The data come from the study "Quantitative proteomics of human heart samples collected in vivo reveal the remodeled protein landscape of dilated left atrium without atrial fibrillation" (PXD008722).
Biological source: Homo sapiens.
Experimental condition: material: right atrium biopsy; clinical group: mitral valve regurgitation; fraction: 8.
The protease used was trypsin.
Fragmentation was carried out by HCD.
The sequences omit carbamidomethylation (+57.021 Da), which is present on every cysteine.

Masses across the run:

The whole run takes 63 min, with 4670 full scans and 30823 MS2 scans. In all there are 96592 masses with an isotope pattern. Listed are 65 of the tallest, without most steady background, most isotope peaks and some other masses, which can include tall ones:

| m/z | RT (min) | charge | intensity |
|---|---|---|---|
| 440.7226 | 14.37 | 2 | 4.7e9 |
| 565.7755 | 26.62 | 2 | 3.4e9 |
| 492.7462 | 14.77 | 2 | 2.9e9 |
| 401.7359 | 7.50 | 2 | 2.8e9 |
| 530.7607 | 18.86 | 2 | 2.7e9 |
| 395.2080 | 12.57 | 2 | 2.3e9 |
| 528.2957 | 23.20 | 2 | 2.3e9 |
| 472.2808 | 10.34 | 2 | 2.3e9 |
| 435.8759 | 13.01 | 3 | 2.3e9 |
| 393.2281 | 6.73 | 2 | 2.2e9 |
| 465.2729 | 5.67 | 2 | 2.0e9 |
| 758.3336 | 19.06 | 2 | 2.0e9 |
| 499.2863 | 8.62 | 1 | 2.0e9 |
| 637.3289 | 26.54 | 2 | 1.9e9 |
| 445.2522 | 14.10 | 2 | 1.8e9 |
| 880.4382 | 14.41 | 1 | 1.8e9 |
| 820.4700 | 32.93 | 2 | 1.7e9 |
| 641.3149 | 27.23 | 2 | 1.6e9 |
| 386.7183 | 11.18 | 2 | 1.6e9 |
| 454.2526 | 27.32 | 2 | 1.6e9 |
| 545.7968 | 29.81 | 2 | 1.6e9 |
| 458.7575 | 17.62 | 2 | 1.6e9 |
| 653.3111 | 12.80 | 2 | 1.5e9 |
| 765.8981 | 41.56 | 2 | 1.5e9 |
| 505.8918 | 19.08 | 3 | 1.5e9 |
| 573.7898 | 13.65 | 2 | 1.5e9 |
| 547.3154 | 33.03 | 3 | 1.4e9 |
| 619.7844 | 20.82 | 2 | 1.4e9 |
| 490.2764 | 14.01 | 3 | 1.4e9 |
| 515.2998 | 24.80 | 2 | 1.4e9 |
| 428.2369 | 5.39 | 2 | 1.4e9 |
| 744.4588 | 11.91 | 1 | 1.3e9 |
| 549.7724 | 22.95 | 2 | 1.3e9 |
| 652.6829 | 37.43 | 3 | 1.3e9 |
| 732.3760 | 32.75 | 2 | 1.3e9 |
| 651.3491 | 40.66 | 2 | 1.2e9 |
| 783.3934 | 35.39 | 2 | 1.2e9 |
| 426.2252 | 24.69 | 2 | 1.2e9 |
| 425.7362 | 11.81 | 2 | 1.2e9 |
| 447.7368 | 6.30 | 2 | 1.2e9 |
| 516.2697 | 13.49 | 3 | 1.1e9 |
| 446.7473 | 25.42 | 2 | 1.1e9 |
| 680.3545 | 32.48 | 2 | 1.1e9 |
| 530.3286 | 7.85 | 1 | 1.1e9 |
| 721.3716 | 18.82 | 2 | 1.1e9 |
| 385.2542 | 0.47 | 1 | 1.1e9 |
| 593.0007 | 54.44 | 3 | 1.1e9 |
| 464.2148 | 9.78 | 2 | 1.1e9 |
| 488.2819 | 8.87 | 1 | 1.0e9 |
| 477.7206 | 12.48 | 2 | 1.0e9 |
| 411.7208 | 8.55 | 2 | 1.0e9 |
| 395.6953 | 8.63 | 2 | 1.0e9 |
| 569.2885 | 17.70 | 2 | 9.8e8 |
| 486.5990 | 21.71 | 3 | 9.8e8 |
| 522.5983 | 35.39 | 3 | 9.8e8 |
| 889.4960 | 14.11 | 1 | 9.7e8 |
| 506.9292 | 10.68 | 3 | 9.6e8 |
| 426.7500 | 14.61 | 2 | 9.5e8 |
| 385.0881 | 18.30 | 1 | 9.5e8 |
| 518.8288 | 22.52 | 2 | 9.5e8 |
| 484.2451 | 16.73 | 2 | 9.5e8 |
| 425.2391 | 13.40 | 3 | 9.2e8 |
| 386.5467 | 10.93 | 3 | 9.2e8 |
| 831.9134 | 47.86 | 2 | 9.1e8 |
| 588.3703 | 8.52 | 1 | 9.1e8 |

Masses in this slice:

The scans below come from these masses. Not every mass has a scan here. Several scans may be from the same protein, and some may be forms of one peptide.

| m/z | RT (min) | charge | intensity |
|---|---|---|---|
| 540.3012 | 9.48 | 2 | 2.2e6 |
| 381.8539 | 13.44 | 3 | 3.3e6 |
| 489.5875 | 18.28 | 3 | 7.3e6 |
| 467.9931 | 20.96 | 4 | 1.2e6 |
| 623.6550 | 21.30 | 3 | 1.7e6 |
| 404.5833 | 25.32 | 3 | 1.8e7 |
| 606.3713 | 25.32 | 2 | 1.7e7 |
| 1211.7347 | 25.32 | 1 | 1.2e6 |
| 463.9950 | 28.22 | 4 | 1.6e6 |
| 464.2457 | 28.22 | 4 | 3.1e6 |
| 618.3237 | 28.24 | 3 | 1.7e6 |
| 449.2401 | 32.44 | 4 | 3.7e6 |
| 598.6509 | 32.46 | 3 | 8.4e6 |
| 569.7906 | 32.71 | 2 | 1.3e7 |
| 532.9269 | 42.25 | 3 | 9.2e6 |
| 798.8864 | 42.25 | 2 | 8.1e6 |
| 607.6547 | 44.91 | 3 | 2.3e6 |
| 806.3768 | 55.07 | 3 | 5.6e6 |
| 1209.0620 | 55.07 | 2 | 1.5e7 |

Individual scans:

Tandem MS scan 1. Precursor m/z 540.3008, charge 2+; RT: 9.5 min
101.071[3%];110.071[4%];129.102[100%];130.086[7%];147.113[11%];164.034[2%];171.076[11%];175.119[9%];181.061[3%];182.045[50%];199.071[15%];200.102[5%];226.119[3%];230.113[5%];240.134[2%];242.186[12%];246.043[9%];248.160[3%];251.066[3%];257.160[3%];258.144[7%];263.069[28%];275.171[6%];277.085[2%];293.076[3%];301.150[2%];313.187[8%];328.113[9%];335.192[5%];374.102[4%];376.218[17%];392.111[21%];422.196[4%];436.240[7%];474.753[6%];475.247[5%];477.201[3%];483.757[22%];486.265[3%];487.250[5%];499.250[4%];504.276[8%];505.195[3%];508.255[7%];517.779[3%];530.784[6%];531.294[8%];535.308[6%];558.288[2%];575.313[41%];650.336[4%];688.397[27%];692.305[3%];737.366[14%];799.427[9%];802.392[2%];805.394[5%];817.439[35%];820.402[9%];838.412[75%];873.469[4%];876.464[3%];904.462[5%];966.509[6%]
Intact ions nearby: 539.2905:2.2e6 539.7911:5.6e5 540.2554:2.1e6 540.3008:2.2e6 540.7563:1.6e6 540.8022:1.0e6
Sequences that fit:
1. IKTSDVTSTK (prob. 0.99)
Protein: Probable ATP-dependent RNA helicase DDX6 (DDX6, P26196)
Marked peaks:
m/z 147.113: y1
m/z 248.160: y2
m/z 335.192: y3
m/z 436.240: y4
m/z 535.308: y5
m/z 650.336: y6
m/z 737.366: y7
m/z 838.412: y8
m/z 966.509: y9
m/z 483.757: y9^2
m/z 242.186: b2
m/z 129.102: y1-H2O
m/z 130.086: y1-NH3
m/z 820.402: y8-H2O
m/z 474.753: y9-H2O^2
m/z 475.247: y9-NH3^2
m/z 531.294: precursor-H2O^2
Probably mixed in: DM(ox)EIAQTQK (2+), giving b2 263.069, y2 275.171, y3 376.218, b3 392.111, y4 504.276, b4 505.195, y5 575.313, y6 688.397, y7 817.439

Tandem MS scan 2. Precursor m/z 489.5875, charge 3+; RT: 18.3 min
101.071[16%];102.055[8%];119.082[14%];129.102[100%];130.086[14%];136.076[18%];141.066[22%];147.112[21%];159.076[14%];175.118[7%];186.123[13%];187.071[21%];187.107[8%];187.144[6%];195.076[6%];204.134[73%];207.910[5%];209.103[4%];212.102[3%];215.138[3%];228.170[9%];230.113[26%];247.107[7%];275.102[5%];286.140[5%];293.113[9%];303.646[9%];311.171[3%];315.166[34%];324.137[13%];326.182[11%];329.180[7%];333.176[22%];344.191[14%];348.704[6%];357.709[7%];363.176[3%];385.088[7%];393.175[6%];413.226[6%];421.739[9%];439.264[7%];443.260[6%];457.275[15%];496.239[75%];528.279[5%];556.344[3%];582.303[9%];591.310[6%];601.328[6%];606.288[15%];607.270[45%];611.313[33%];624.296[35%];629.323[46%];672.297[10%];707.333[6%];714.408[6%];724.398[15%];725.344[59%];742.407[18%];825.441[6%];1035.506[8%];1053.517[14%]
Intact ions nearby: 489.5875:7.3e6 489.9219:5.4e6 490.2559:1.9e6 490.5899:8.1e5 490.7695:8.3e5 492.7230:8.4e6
Sequences that fit:
1. ADVKGGTLTQYEGK (prob. 0.99)
Protein: UTP--glucose-1-phosphate uridylyltransferase (UGP2, Q16851)
Marked peaks:
m/z 147.112: y1
m/z 204.134: y2
m/z 333.176: y3
m/z 496.239: y4
m/z 624.296: y5
m/z 725.344: y6
m/z 363.176: y6^2
m/z 1053.517: y10
m/z 591.310: y11^2
m/z 187.071: b2
m/z 286.140: b3
m/z 528.279: b6
m/z 629.323: b7
m/z 315.166: b7^2
m/z 742.407: b8
m/z 129.102: y1-H2O
m/z 130.086: y1-NH3
m/z 186.123: y2-H2O
m/z 187.107: y2-NH3
m/z 606.288: y5-H2O
m/z 607.270: y5-NH3
m/z 303.646: y5-H2O^2
m/z 707.333: y6-H2O
m/z 1035.506: y10-H2O
m/z 582.303: y11-H2O^2
m/z 611.313: b7-H2O
m/z 724.398: b8-H2O
m/z 825.441: b9-H2O
m/z 413.226: b9-H2O^2
m/z 159.076: a2
m/z 601.328: a7
m/z 714.408: a8
m/z 187.144: int TL-CO
m/z 212.102: int TQ-H2O
m/z 215.138: int TL
m/z 228.170: int VK
m/z 230.113: int TQ
m/z 275.102: int YE-H2O
m/z 293.113: int YE
m/z 329.180: int GGTL
m/z 344.191: int KGGT
m/z 393.175: int TQY
m/z 101.071: imm(Q)
m/z 102.055: imm(E)
m/z 136.076: imm(Y)

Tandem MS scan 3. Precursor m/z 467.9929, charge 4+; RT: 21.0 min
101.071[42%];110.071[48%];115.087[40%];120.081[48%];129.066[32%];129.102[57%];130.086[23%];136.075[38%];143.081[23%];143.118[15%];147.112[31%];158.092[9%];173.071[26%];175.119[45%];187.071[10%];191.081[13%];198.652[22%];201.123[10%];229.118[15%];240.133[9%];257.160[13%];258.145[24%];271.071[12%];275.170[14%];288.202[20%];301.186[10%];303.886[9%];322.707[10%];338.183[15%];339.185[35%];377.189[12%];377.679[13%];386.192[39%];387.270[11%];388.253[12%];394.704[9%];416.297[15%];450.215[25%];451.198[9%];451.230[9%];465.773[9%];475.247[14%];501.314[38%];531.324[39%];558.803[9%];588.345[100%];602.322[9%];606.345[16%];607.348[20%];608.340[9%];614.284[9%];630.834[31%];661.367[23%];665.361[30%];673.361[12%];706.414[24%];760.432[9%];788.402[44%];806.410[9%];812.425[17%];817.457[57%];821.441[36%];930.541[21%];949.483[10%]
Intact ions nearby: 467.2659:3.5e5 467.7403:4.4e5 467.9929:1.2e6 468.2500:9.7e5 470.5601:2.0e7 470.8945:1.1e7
Sequences that fit:
1. KKALSNMM(ox)HFGGYIQK (prob. 0.50)
2. KKALSNM(ox)MHFGGYIQK (prob. 0.45)
Protein: Troponin T, cardiac muscle (TNNT2, P45379)
Marked peaks for the first candidate:
m/z 147.112: y1
m/z 275.170: y2
m/z 388.253: y3
m/z 608.340: y5
m/z 665.361: y6
m/z 812.425: y7
m/z 949.483: y8
m/z 475.247: y8^2
m/z 614.284: y10^2
m/z 129.102: b2^2
m/z 130.086: y1-NH3
m/z 257.160: y2-H2O
m/z 258.145: y2-NH3
m/z 101.071: imm(Q)
m/z 110.071: imm(H)
m/z 120.081: imm(F)
m/z 136.075: imm(Y)
Probably mixed in: AAGSGELGVTMKGPK (3+), giving b2 143.081, y3 301.186, y6 661.367, y7 760.432, y8 817.457, y9 930.541

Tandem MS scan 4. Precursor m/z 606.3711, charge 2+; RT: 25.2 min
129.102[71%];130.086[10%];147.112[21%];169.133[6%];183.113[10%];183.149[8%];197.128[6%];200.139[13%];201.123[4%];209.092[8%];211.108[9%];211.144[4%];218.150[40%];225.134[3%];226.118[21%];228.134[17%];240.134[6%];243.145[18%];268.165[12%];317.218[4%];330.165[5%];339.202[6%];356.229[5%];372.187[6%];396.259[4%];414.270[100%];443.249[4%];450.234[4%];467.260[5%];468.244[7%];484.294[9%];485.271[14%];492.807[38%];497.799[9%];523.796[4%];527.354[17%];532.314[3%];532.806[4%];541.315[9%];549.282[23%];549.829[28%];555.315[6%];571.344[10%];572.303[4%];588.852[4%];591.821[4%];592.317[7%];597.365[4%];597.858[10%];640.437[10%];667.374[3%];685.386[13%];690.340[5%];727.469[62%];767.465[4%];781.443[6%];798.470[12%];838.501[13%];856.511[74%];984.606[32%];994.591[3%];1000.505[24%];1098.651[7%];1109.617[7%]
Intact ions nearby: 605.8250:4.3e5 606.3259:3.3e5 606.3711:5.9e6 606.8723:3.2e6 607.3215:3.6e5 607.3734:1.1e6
Sequences that fit:
1. INKESLLPVAK (prob. 0.99)
Protein: UTP--glucose-1-phosphate uridylyltransferase (UGP2, Q16851)
Marked peaks:
m/z 147.112: y1
m/z 218.150: y2
m/z 317.218: y3
m/z 414.270: y4
m/z 527.354: y5
m/z 640.437: y6
m/z 727.469: y7
m/z 856.511: y8
m/z 984.606: y9
m/z 492.807: y9^2
m/z 1098.651: y10
m/z 549.829: y10^2
m/z 228.134: b2
m/z 356.229: b3
m/z 485.271: b4
m/z 572.303: b5
m/z 685.386: b6
m/z 798.470: b7
m/z 994.591: b9
m/z 497.799: b9^2
m/z 129.102: y1-H2O
m/z 130.086: y1-NH3
m/z 201.123: y2-NH3
m/z 396.259: y4-H2O
m/z 838.501: y8-H2O
m/z 484.294: y9-NH3^2
m/z 541.315: y10-NH3^2
m/z 211.108: b2-NH3
m/z 339.202: b3-NH3
m/z 467.260: b4-H2O
m/z 468.244: b4-NH3
m/z 667.374: b6-H2O
m/z 781.443: b7-NH3
m/z 200.139: a2
m/z 597.365: precursor-H2O^2
m/z 597.858: precursor-NH3^2
m/z 169.133: int PV-CO
m/z 183.149: int LP-CO
m/z 197.128: int PV
m/z 211.144: int LP
m/z 243.145: int NK
m/z 268.165: int PVA
m/z 330.165: int ESL
m/z 372.187: int NKE
m/z 443.249: int ESLL

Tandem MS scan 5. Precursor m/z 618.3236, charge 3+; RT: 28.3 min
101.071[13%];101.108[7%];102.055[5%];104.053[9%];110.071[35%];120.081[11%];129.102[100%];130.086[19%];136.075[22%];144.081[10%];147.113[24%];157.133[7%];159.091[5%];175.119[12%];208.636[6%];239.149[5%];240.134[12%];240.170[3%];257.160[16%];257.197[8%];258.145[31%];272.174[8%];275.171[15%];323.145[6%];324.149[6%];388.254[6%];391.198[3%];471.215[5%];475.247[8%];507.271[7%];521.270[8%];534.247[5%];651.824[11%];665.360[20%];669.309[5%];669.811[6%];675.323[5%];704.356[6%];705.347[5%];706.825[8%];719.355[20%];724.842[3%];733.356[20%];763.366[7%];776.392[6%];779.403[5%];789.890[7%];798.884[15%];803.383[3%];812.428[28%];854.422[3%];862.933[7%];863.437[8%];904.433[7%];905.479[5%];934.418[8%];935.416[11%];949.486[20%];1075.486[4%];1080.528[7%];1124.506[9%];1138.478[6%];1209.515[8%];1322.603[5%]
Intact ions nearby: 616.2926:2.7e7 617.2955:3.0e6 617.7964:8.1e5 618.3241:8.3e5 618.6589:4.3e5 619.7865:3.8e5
Sequences that fit:
1. KKALSNMMHFGGYIQK (prob. 0.99)
Protein: Troponin T, cardiac muscle (TNNT2, P45379)
Marked peaks:
m/z 147.113: y1
m/z 275.171: y2
m/z 388.254: y3
m/z 665.360: y6
m/z 812.428: y7
m/z 949.486: y8
m/z 475.247: y8^2
m/z 1080.528: y9
m/z 706.825: y12^2
m/z 763.366: y13^2
m/z 798.884: y14^2
m/z 862.933: y15^2
m/z 257.197: b2
m/z 129.102: b2^2
m/z 521.270: b9^2
m/z 651.824: b12^2
m/z 733.356: b13^2
m/z 789.890: b14^2
m/z 130.086: y1-NH3
m/z 257.160: y2-H2O
m/z 258.145: y2-NH3
m/z 854.422: y15-NH3^2
m/z 240.170: b2-NH3
m/z 724.842: b13-NH3^2
m/z 101.108: a1
m/z 391.198: int GGYI
m/z 101.071: imm(Q)
m/z 104.053: imm(M)
m/z 110.071: imm(H)
m/z 120.081: imm(F)
m/z 136.075: imm(Y)
m/z 863.437: y15^2 M+1

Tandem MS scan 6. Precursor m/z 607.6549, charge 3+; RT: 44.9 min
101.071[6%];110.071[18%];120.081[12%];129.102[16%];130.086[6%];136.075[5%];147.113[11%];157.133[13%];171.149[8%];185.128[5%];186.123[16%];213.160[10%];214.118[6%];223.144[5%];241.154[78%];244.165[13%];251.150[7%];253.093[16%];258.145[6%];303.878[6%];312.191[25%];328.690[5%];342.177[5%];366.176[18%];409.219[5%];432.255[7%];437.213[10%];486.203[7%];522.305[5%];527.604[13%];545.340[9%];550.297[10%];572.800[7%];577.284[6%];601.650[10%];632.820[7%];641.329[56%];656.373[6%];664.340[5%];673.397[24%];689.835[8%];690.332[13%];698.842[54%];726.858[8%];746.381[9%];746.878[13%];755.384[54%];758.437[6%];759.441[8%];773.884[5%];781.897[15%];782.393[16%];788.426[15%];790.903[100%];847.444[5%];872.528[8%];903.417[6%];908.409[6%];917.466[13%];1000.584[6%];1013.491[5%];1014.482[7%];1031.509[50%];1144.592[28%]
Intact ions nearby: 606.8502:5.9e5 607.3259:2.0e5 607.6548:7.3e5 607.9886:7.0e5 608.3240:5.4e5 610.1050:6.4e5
Sequences that fit:
1. (fo)-VLAIDHLNEDQLREK (prob. 0.80)
Protein: Troponin T, cardiac muscle (TNNT2, P45379), if the peptide is right
Marked peaks:
m/z 147.113: y1
m/z 432.255: y3
m/z 545.340: y4
m/z 673.397: y5
m/z 788.426: y6
m/z 917.466: y7
m/z 1031.509: y8
m/z 1144.592: y9
m/z 572.800: y9^2
m/z 641.329: y10^2
m/z 698.842: y11^2
m/z 755.384: y12^2
m/z 790.903: y13^2
m/z 527.604: y13^3
m/z 847.444: y14^2
m/z 241.154: b2
m/z 312.191: b3
m/z 129.102: y1-H2O
m/z 130.086: y1-NH3
m/z 258.145: y2-H2O
m/z 656.373: y5-NH3
m/z 328.690: y5-NH3^2
m/z 1013.491: y8-H2O
m/z 1014.482: y8-NH3
m/z 632.820: y10-NH3^2
m/z 689.835: y11-H2O^2
m/z 690.332: y11-NH3^2
m/z 746.381: y12-H2O^2
m/z 746.878: y12-NH3^2
m/z 781.897: y13-H2O^2
m/z 782.393: y13-NH3^2
m/z 223.144: b2-H2O
m/z 213.160: a2
m/z 601.650: precursor-H2O^3
m/z 157.133: int LA-CO
m/z 185.128: int LA
m/z 251.150: int HL
m/z 253.093: int DH
m/z 366.176: int IDH
m/z 437.213: int AIDH
m/z 101.071: imm(Q)
m/z 110.071: imm(H)

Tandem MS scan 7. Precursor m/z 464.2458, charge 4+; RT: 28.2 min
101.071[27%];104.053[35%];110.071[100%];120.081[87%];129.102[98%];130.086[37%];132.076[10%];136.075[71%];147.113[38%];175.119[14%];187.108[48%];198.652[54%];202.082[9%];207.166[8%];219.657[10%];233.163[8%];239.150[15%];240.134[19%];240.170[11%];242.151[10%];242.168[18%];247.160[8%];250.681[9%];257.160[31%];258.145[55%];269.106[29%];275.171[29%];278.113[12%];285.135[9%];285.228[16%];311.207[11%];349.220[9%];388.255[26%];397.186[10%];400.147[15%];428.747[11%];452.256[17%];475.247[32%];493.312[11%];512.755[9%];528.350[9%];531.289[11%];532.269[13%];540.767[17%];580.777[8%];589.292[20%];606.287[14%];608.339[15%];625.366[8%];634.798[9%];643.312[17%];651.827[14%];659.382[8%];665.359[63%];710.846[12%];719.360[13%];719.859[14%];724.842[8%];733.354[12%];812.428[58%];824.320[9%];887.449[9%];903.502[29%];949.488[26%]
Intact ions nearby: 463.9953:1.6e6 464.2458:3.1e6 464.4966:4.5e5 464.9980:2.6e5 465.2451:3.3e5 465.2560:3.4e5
Sequences that fit:
1. KKALSNMMHFGGYIQK via the M+1 peak (prob. 0.99)
Protein: Troponin T, cardiac muscle (TNNT2, P45379)
Marked peaks:
m/z 147.113: y1
m/z 275.171: y2
m/z 388.255: y3
m/z 608.339: y5
m/z 665.359: y6
m/z 812.428: y7
m/z 949.488: y8
m/z 475.247: y8^2
m/z 540.767: y9^2
m/z 606.287: y10^2
m/z 129.102: b2^2
m/z 528.350: b5
m/z 651.827: b12^2
m/z 733.354: b13^2
m/z 130.086: y1-NH3
m/z 257.160: y2-H2O
m/z 258.145: y2-NH3
m/z 240.170: b2-NH3
m/z 311.207: b3-NH3
m/z 625.366: b6-NH3
m/z 887.449: b8-NH3
m/z 512.755: b9-NH3^2
m/z 643.312: b12-NH3^2
m/z 724.842: b13-NH3^2
m/z 202.082: int SN
m/z 242.151: int IQ
m/z 269.106: int MH
m/z 278.113: int GGY
m/z 285.135: int HF
m/z 400.147: int MMH
m/z 101.071: imm(Q)
m/z 104.053: imm(M)
m/z 110.071: imm(H)
m/z 120.081: imm(F)
m/z 136.075: imm(Y)

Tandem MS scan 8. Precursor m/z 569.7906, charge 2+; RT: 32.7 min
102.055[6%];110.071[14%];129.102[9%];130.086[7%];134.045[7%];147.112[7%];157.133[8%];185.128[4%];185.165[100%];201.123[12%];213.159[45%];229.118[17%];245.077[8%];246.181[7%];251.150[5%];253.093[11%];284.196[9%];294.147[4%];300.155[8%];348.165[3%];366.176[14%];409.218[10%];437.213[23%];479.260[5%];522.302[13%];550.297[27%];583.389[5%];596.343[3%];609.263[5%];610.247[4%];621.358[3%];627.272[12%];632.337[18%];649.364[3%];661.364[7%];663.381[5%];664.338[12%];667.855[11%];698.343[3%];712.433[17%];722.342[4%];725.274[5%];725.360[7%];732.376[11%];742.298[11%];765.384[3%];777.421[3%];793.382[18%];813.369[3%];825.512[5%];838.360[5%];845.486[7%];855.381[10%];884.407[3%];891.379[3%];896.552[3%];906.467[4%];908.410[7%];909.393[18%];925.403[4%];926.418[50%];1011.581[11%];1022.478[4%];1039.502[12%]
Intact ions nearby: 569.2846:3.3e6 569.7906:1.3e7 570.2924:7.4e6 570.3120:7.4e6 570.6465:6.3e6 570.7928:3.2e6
Sequences that fit:
1. VLAIDHLNED (prob. 0.99)
Protein: Troponin T, cardiac muscle (TNNT2, P45379)
Marked peaks:
m/z 134.045: y1
m/z 627.272: y5
m/z 742.298: y6
m/z 855.381: y7
m/z 926.418: y8
m/z 1039.502: y9
m/z 213.159: b2
m/z 284.196: b3
m/z 649.364: b6
m/z 245.077: y2-H2O
m/z 609.263: y5-H2O
m/z 610.247: y5-NH3
m/z 725.274: y6-NH3
m/z 838.360: y7-NH3
m/z 908.410: y8-H2O
m/z 909.393: y8-NH3
m/z 1022.478: y9-NH3
m/z 185.165: a2
m/z 157.133: int LA-CO
m/z 185.128: int LA
m/z 201.123: int ID-CO
m/z 229.118: int ID
m/z 251.150: int HL
m/z 253.093: int DH
m/z 300.155: int AID
m/z 366.176: int IDH
m/z 437.213: int AIDH
m/z 479.260: int IDHL
m/z 102.055: imm(E)
m/z 110.071: imm(H)

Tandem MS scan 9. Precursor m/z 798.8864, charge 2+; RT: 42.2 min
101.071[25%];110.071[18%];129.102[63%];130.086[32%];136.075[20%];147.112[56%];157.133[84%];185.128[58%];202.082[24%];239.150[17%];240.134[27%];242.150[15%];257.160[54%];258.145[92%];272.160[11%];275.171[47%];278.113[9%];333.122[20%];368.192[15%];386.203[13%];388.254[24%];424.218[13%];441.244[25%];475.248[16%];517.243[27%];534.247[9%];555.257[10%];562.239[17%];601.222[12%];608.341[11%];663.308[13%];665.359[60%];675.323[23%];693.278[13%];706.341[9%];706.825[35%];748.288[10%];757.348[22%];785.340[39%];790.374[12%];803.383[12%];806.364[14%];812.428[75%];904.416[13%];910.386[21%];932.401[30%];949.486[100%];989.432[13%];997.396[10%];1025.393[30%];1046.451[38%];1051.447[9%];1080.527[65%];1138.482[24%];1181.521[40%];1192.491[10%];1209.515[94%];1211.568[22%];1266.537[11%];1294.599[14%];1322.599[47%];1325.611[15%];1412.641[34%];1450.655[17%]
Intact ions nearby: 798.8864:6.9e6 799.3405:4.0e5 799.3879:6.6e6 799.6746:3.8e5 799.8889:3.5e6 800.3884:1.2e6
Against scan 5, the neutral mass is about 256.19 Da lighter. The peaks in common include scan 5's y2, y3, y6, y7, y8, y8^2, y9 and y12^2.
Sequences that fit:
1. ALSNMMHFGGYIQK (prob. 0.99)
Protein: Troponin T, cardiac muscle (TNNT2, P45379)
Marked peaks:
m/z 147.112: y1
m/z 275.171: y2
m/z 388.254: y3
m/z 608.341: y5
m/z 665.359: y6
m/z 812.428: y7
m/z 949.486: y8
m/z 475.248: y8^2
m/z 1080.527: y9
m/z 1211.568: y10
m/z 1325.611: y11
m/z 663.308: y11^2
m/z 1412.641: y12
m/z 706.825: y12^2
m/z 185.128: b2
m/z 272.160: b3
m/z 386.203: b4
m/z 517.243: b5
m/z 785.340: b7
m/z 932.401: b8
m/z 989.432: b9
m/z 1046.451: b10
m/z 1209.515: b11
m/z 1322.599: b12
m/z 1450.655: b13
m/z 129.102: y1-H2O
m/z 130.086: y1-NH3
m/z 257.160: y2-H2O
m/z 258.145: y2-NH3
m/z 368.192: b4-H2O
m/z 1192.491: b11-NH3
m/z 157.133: a2
m/z 757.348: a7
m/z 904.416: a8
m/z 1181.521: a11
m/z 1294.599: a12
m/z 790.374: precursor-NH3^2
m/z 202.082: int SN
m/z 242.150: int IQ
m/z 278.113: int GGY
m/z 333.122: int SNM
m/z 101.071: imm(Q)
m/z 110.071: imm(H)
m/z 136.075: imm(Y)

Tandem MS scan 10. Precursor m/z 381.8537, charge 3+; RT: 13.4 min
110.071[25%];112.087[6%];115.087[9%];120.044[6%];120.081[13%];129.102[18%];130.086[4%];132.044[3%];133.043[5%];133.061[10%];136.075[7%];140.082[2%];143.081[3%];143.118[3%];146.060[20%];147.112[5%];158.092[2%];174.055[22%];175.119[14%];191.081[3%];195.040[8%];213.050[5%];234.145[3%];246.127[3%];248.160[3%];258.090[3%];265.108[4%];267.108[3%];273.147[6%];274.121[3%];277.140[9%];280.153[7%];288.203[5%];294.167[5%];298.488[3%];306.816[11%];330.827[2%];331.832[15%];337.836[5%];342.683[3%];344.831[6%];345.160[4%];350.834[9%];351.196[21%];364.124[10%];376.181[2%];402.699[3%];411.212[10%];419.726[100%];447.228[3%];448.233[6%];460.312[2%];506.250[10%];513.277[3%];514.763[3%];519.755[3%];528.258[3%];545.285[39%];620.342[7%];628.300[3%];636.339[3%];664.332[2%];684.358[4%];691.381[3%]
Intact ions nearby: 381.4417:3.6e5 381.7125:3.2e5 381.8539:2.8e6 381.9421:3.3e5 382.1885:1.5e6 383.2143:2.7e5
Sequences that fit:
1. DW(kyn)HRPCLR (prob. 0.90)
Protein: Cysteine-rich protein 2 (CRIP2, P52943)
Marked peaks:
m/z 175.119: y1
m/z 288.203: y2
m/z 448.233: y3
m/z 545.285: y4
m/z 273.147: y4^2
m/z 351.196: y5^2
m/z 419.726: y6^2
m/z 280.153: y6^3
m/z 514.763: y7^2
m/z 158.092: y1-NH3
m/z 528.258: y4-NH3
m/z 684.358: y5-NH3
m/z 342.683: y5-NH3^2
m/z 411.212: y6-NH3^2
m/z 506.250: y7-NH3^2
m/z 376.181: precursor-NH3^3
m/z 246.127: int CL-CO
m/z 258.090: int PC
m/z 274.121: int CL
m/z 294.167: int HR
m/z 110.071: imm(H)
m/z 112.087: imm(R-NH3)
m/z 133.043: imm(C(cam))

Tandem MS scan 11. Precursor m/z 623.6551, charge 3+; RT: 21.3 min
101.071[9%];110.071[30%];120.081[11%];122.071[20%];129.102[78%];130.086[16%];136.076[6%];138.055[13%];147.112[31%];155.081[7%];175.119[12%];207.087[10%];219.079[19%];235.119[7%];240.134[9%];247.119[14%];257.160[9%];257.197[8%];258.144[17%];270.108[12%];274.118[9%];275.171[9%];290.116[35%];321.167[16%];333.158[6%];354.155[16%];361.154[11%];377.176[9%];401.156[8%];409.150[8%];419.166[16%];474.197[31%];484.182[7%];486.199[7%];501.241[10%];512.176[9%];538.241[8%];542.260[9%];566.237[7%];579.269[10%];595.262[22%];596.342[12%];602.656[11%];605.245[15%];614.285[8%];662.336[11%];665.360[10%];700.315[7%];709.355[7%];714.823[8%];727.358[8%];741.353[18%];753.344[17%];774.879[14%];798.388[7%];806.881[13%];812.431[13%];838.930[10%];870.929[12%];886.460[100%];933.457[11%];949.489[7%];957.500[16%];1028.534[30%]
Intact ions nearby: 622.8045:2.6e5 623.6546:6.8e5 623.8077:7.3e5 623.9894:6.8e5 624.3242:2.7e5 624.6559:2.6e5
Relative to scan 5, this peptide measures about 15.99 Da heavier. Recurring here: scan 5's b2, b2^2, y1, y2, y6, y7 and y8. Shifted by that mass, divided by the ion's charge: that scan's b13^2 to 741.353, y12^2 to 714.823, y14^2 to 806.881, y15^2 to 870.929.
Sequences that fit:
1. KKALSNMM(ox)HFGGYIQK (prob. 0.55)
2. KKALSNM(ox)MHFGGYIQK (prob. 0.45)
Protein: Troponin T, cardiac muscle (TNNT2, P45379)
Marked peaks for the first candidate:
m/z 147.112: y1
m/z 275.171: y2
m/z 665.360: y6
m/z 812.431: y7
m/z 949.489: y8
m/z 614.285: y10^2
m/z 714.823: y12^2
m/z 806.881: y14^2
m/z 870.929: y15^2
m/z 257.197: b2
m/z 129.102: b2^2
m/z 741.353: b13^2
m/z 130.086: y1-NH3
m/z 257.160: y2-H2O
m/z 258.144: y2-NH3
m/z 774.879: y14-CH4SO^2
m/z 838.930: y15-CH4SO^2
m/z 101.071: imm(Q)
m/z 110.071: imm(H)
m/z 120.081: imm(F)
m/z 136.076: imm(Y)

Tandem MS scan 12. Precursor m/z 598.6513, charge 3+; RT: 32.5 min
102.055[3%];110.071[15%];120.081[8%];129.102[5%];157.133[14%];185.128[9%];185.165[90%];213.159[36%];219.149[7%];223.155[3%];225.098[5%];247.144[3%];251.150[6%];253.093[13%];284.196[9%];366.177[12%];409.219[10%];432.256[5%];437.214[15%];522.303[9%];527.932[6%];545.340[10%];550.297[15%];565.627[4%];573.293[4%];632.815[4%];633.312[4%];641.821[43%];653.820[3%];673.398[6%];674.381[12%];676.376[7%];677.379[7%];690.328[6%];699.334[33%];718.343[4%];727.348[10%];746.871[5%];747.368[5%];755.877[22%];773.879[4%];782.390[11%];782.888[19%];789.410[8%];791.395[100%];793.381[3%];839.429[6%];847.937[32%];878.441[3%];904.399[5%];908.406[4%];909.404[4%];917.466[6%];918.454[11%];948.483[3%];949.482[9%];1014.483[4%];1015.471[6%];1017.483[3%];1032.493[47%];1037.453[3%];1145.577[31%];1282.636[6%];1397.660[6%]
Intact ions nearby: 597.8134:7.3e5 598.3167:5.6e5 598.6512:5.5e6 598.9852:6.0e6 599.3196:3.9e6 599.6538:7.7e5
Relative to scan 8, the neutral mass is about 655.37 Da heavier. Shared peaks include scan 8's b2 and b3. Moved by the same mass: scan 8's y1 to 789.410 (y6 here), y5 to 1282.636 (y10 here), y6 to 1397.660 (y11 here).
Sequences that fit:
1. VLAIDHLNEDQ(deam)LREK (prob. 0.95)
Protein: Troponin T, cardiac muscle (TNNT2, P45379)
Marked peaks:
m/z 432.256: y3
m/z 545.340: y4
m/z 674.381: y5
m/z 789.410: y6
m/z 918.454: y7
m/z 1032.493: y8
m/z 1145.577: y9
m/z 573.293: y9^2
m/z 1282.636: y10
m/z 641.821: y10^2
m/z 1397.660: y11
m/z 699.334: y11^2
m/z 755.877: y12^2
m/z 791.395: y13^2
m/z 527.932: y13^3
m/z 847.937: y14^2
m/z 565.627: y14^3
m/z 213.159: b2
m/z 284.196: b3
m/z 129.102: y1-H2O
m/z 1014.483: y8-H2O
m/z 1015.471: y8-NH3
m/z 632.815: y10-H2O^2
m/z 633.312: y10-NH3^2
m/z 690.328: y11-H2O^2
m/z 746.871: y12-H2O^2
m/z 747.368: y12-NH3^2
m/z 782.390: y13-H2O^2
m/z 782.888: y13-NH3^2
m/z 839.429: y14-NH3^2
m/z 185.165: a2
m/z 157.133: int LA-CO
m/z 185.128: int LA
m/z 223.155: int HL-CO
m/z 225.098: int DH-CO
m/z 251.150: int HL
m/z 253.093: int DH
m/z 366.177: int IDH
m/z 437.214: int AIDH
m/z 102.055: imm(E)
m/z 110.071: imm(H)

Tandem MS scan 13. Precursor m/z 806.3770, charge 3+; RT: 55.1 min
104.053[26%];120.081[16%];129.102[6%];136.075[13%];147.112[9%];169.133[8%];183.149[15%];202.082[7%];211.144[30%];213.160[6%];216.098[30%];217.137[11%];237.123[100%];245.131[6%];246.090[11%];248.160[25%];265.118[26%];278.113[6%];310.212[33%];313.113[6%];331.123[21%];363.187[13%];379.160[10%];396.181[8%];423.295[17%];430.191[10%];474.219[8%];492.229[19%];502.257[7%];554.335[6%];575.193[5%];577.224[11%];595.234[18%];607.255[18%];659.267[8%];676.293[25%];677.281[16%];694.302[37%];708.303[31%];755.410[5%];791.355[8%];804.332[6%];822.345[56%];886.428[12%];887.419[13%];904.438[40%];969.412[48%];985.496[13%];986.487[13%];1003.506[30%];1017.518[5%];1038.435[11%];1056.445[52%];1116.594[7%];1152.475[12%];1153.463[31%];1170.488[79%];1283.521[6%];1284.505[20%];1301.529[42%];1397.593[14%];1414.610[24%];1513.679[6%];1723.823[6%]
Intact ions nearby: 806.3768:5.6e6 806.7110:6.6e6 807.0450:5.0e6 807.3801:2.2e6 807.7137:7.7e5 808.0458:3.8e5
Sequences that fit:
1. TYNTDVPLVLMNSFNTDEDTK (prob. 0.99)
Protein: UTP--glucose-1-phosphate uridylyltransferase (UGP2, Q16851)
Marked peaks:
m/z 147.112: y1
m/z 248.160: y2
m/z 363.187: y3
m/z 492.229: y4
m/z 607.255: y5
m/z 708.303: y6
m/z 822.345: y7
m/z 969.412: y8
m/z 1056.445: y9
m/z 1170.488: y10
m/z 1301.529: y11
m/z 1414.610: y12
m/z 1513.679: y13
m/z 1723.823: y15
m/z 265.118: b2
m/z 379.160: b3
m/z 595.234: b5
m/z 694.302: b6
m/z 791.355: b7
m/z 904.438: b8
m/z 1003.506: b9
m/z 1116.594: b10
m/z 129.102: y1-H2O
m/z 474.219: y4-H2O
m/z 804.332: y7-H2O
m/z 1038.435: y9-H2O
m/z 1152.475: y10-H2O
m/z 1153.463: y10-NH3
m/z 1283.521: y11-H2O
m/z 1284.505: y11-NH3
m/z 1397.593: y12-NH3
m/z 577.224: b5-H2O
m/z 676.293: b6-H2O
m/z 677.281: b6-NH3
m/z 886.428: b8-H2O
m/z 887.419: b8-NH3
m/z 985.496: b9-H2O
m/z 986.487: b9-NH3
m/z 237.123: a2
m/z 183.149: int PL-CO
m/z 202.082: int NS
m/z 211.144: int PL
m/z 213.160: int LV
m/z 216.098: int NT
m/z 217.137: int LM-CO
m/z 245.131: int LM
m/z 246.090: int MN
m/z 278.113: int YN
m/z 310.212: int VPL
m/z 313.113: int NTD-H2O
m/z 331.123: int NTD
m/z 423.295: int PLVL
m/z 430.191: int NTDV
m/z 554.335: int PLVLM
m/z 104.053: imm(M)
m/z 120.081: imm(F)
m/z 136.075: imm(Y)

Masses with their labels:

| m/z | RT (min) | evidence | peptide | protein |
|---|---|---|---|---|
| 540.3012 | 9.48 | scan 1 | IKTSDVTSTK | DDX6 |
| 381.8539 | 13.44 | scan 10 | DW(kyn)HRPCLR | CRIP2 |
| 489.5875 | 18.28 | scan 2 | ADVKGGTLTQYEGK | UGP2 |
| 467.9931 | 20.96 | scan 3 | KKALSNMM(ox)HFGGYIQK (site uncertain) | TNNT2 |
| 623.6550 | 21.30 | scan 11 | KKALSNMM(ox)HFGGYIQK (site uncertain) | TNNT2 |
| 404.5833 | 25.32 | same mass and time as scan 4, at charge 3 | INKESLLPVAK | UGP2 |
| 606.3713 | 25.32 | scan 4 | INKESLLPVAK | UGP2 |
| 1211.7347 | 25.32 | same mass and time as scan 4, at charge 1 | INKESLLPVAK | UGP2 |
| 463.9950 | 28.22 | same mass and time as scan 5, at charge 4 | KKALSNMMHFGGYIQK | TNNT2 |
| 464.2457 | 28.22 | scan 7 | KKALSNMMHFGGYIQK via the M+1 peak | TNNT2 |
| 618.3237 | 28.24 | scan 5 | KKALSNMMHFGGYIQK | TNNT2 |
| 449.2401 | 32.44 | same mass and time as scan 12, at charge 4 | VLAIDHLNEDQ(deam)LREK | TNNT2 |
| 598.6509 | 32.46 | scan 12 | VLAIDHLNEDQ(deam)LREK | TNNT2 |
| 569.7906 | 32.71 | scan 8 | VLAIDHLNED | TNNT2 |
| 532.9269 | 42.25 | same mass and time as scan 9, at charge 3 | ALSNMMHFGGYIQK | TNNT2 |
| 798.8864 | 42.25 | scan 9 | ALSNMMHFGGYIQK | TNNT2 |
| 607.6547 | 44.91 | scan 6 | (fo)-VLAIDHLNEDQLREK (uncertain) | TNNT2, if the peptide is right |
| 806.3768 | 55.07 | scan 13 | TYNTDVPLVLMNSFNTDEDTK | UGP2 |
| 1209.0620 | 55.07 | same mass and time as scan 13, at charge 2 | TYNTDVPLVLMNSFNTDEDTK | UGP2 |

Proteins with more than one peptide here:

- Scans 2, 4 and 13: 3 peptides of UTP--glucose-1-phosphate uridylyltransferase (UGP2, Q16851). These scans cover residues 152-172, 196-206 and 288-301 of its 508 residues.
- Scans 3, 5, 7, 8, 9, 11 and 12: 4 peptides of Troponin T, cardiac muscle (TNNT2, P45379). These scans cover residues 185-200 and 228-242 of its 298 residues. Scan 6 may belong here too.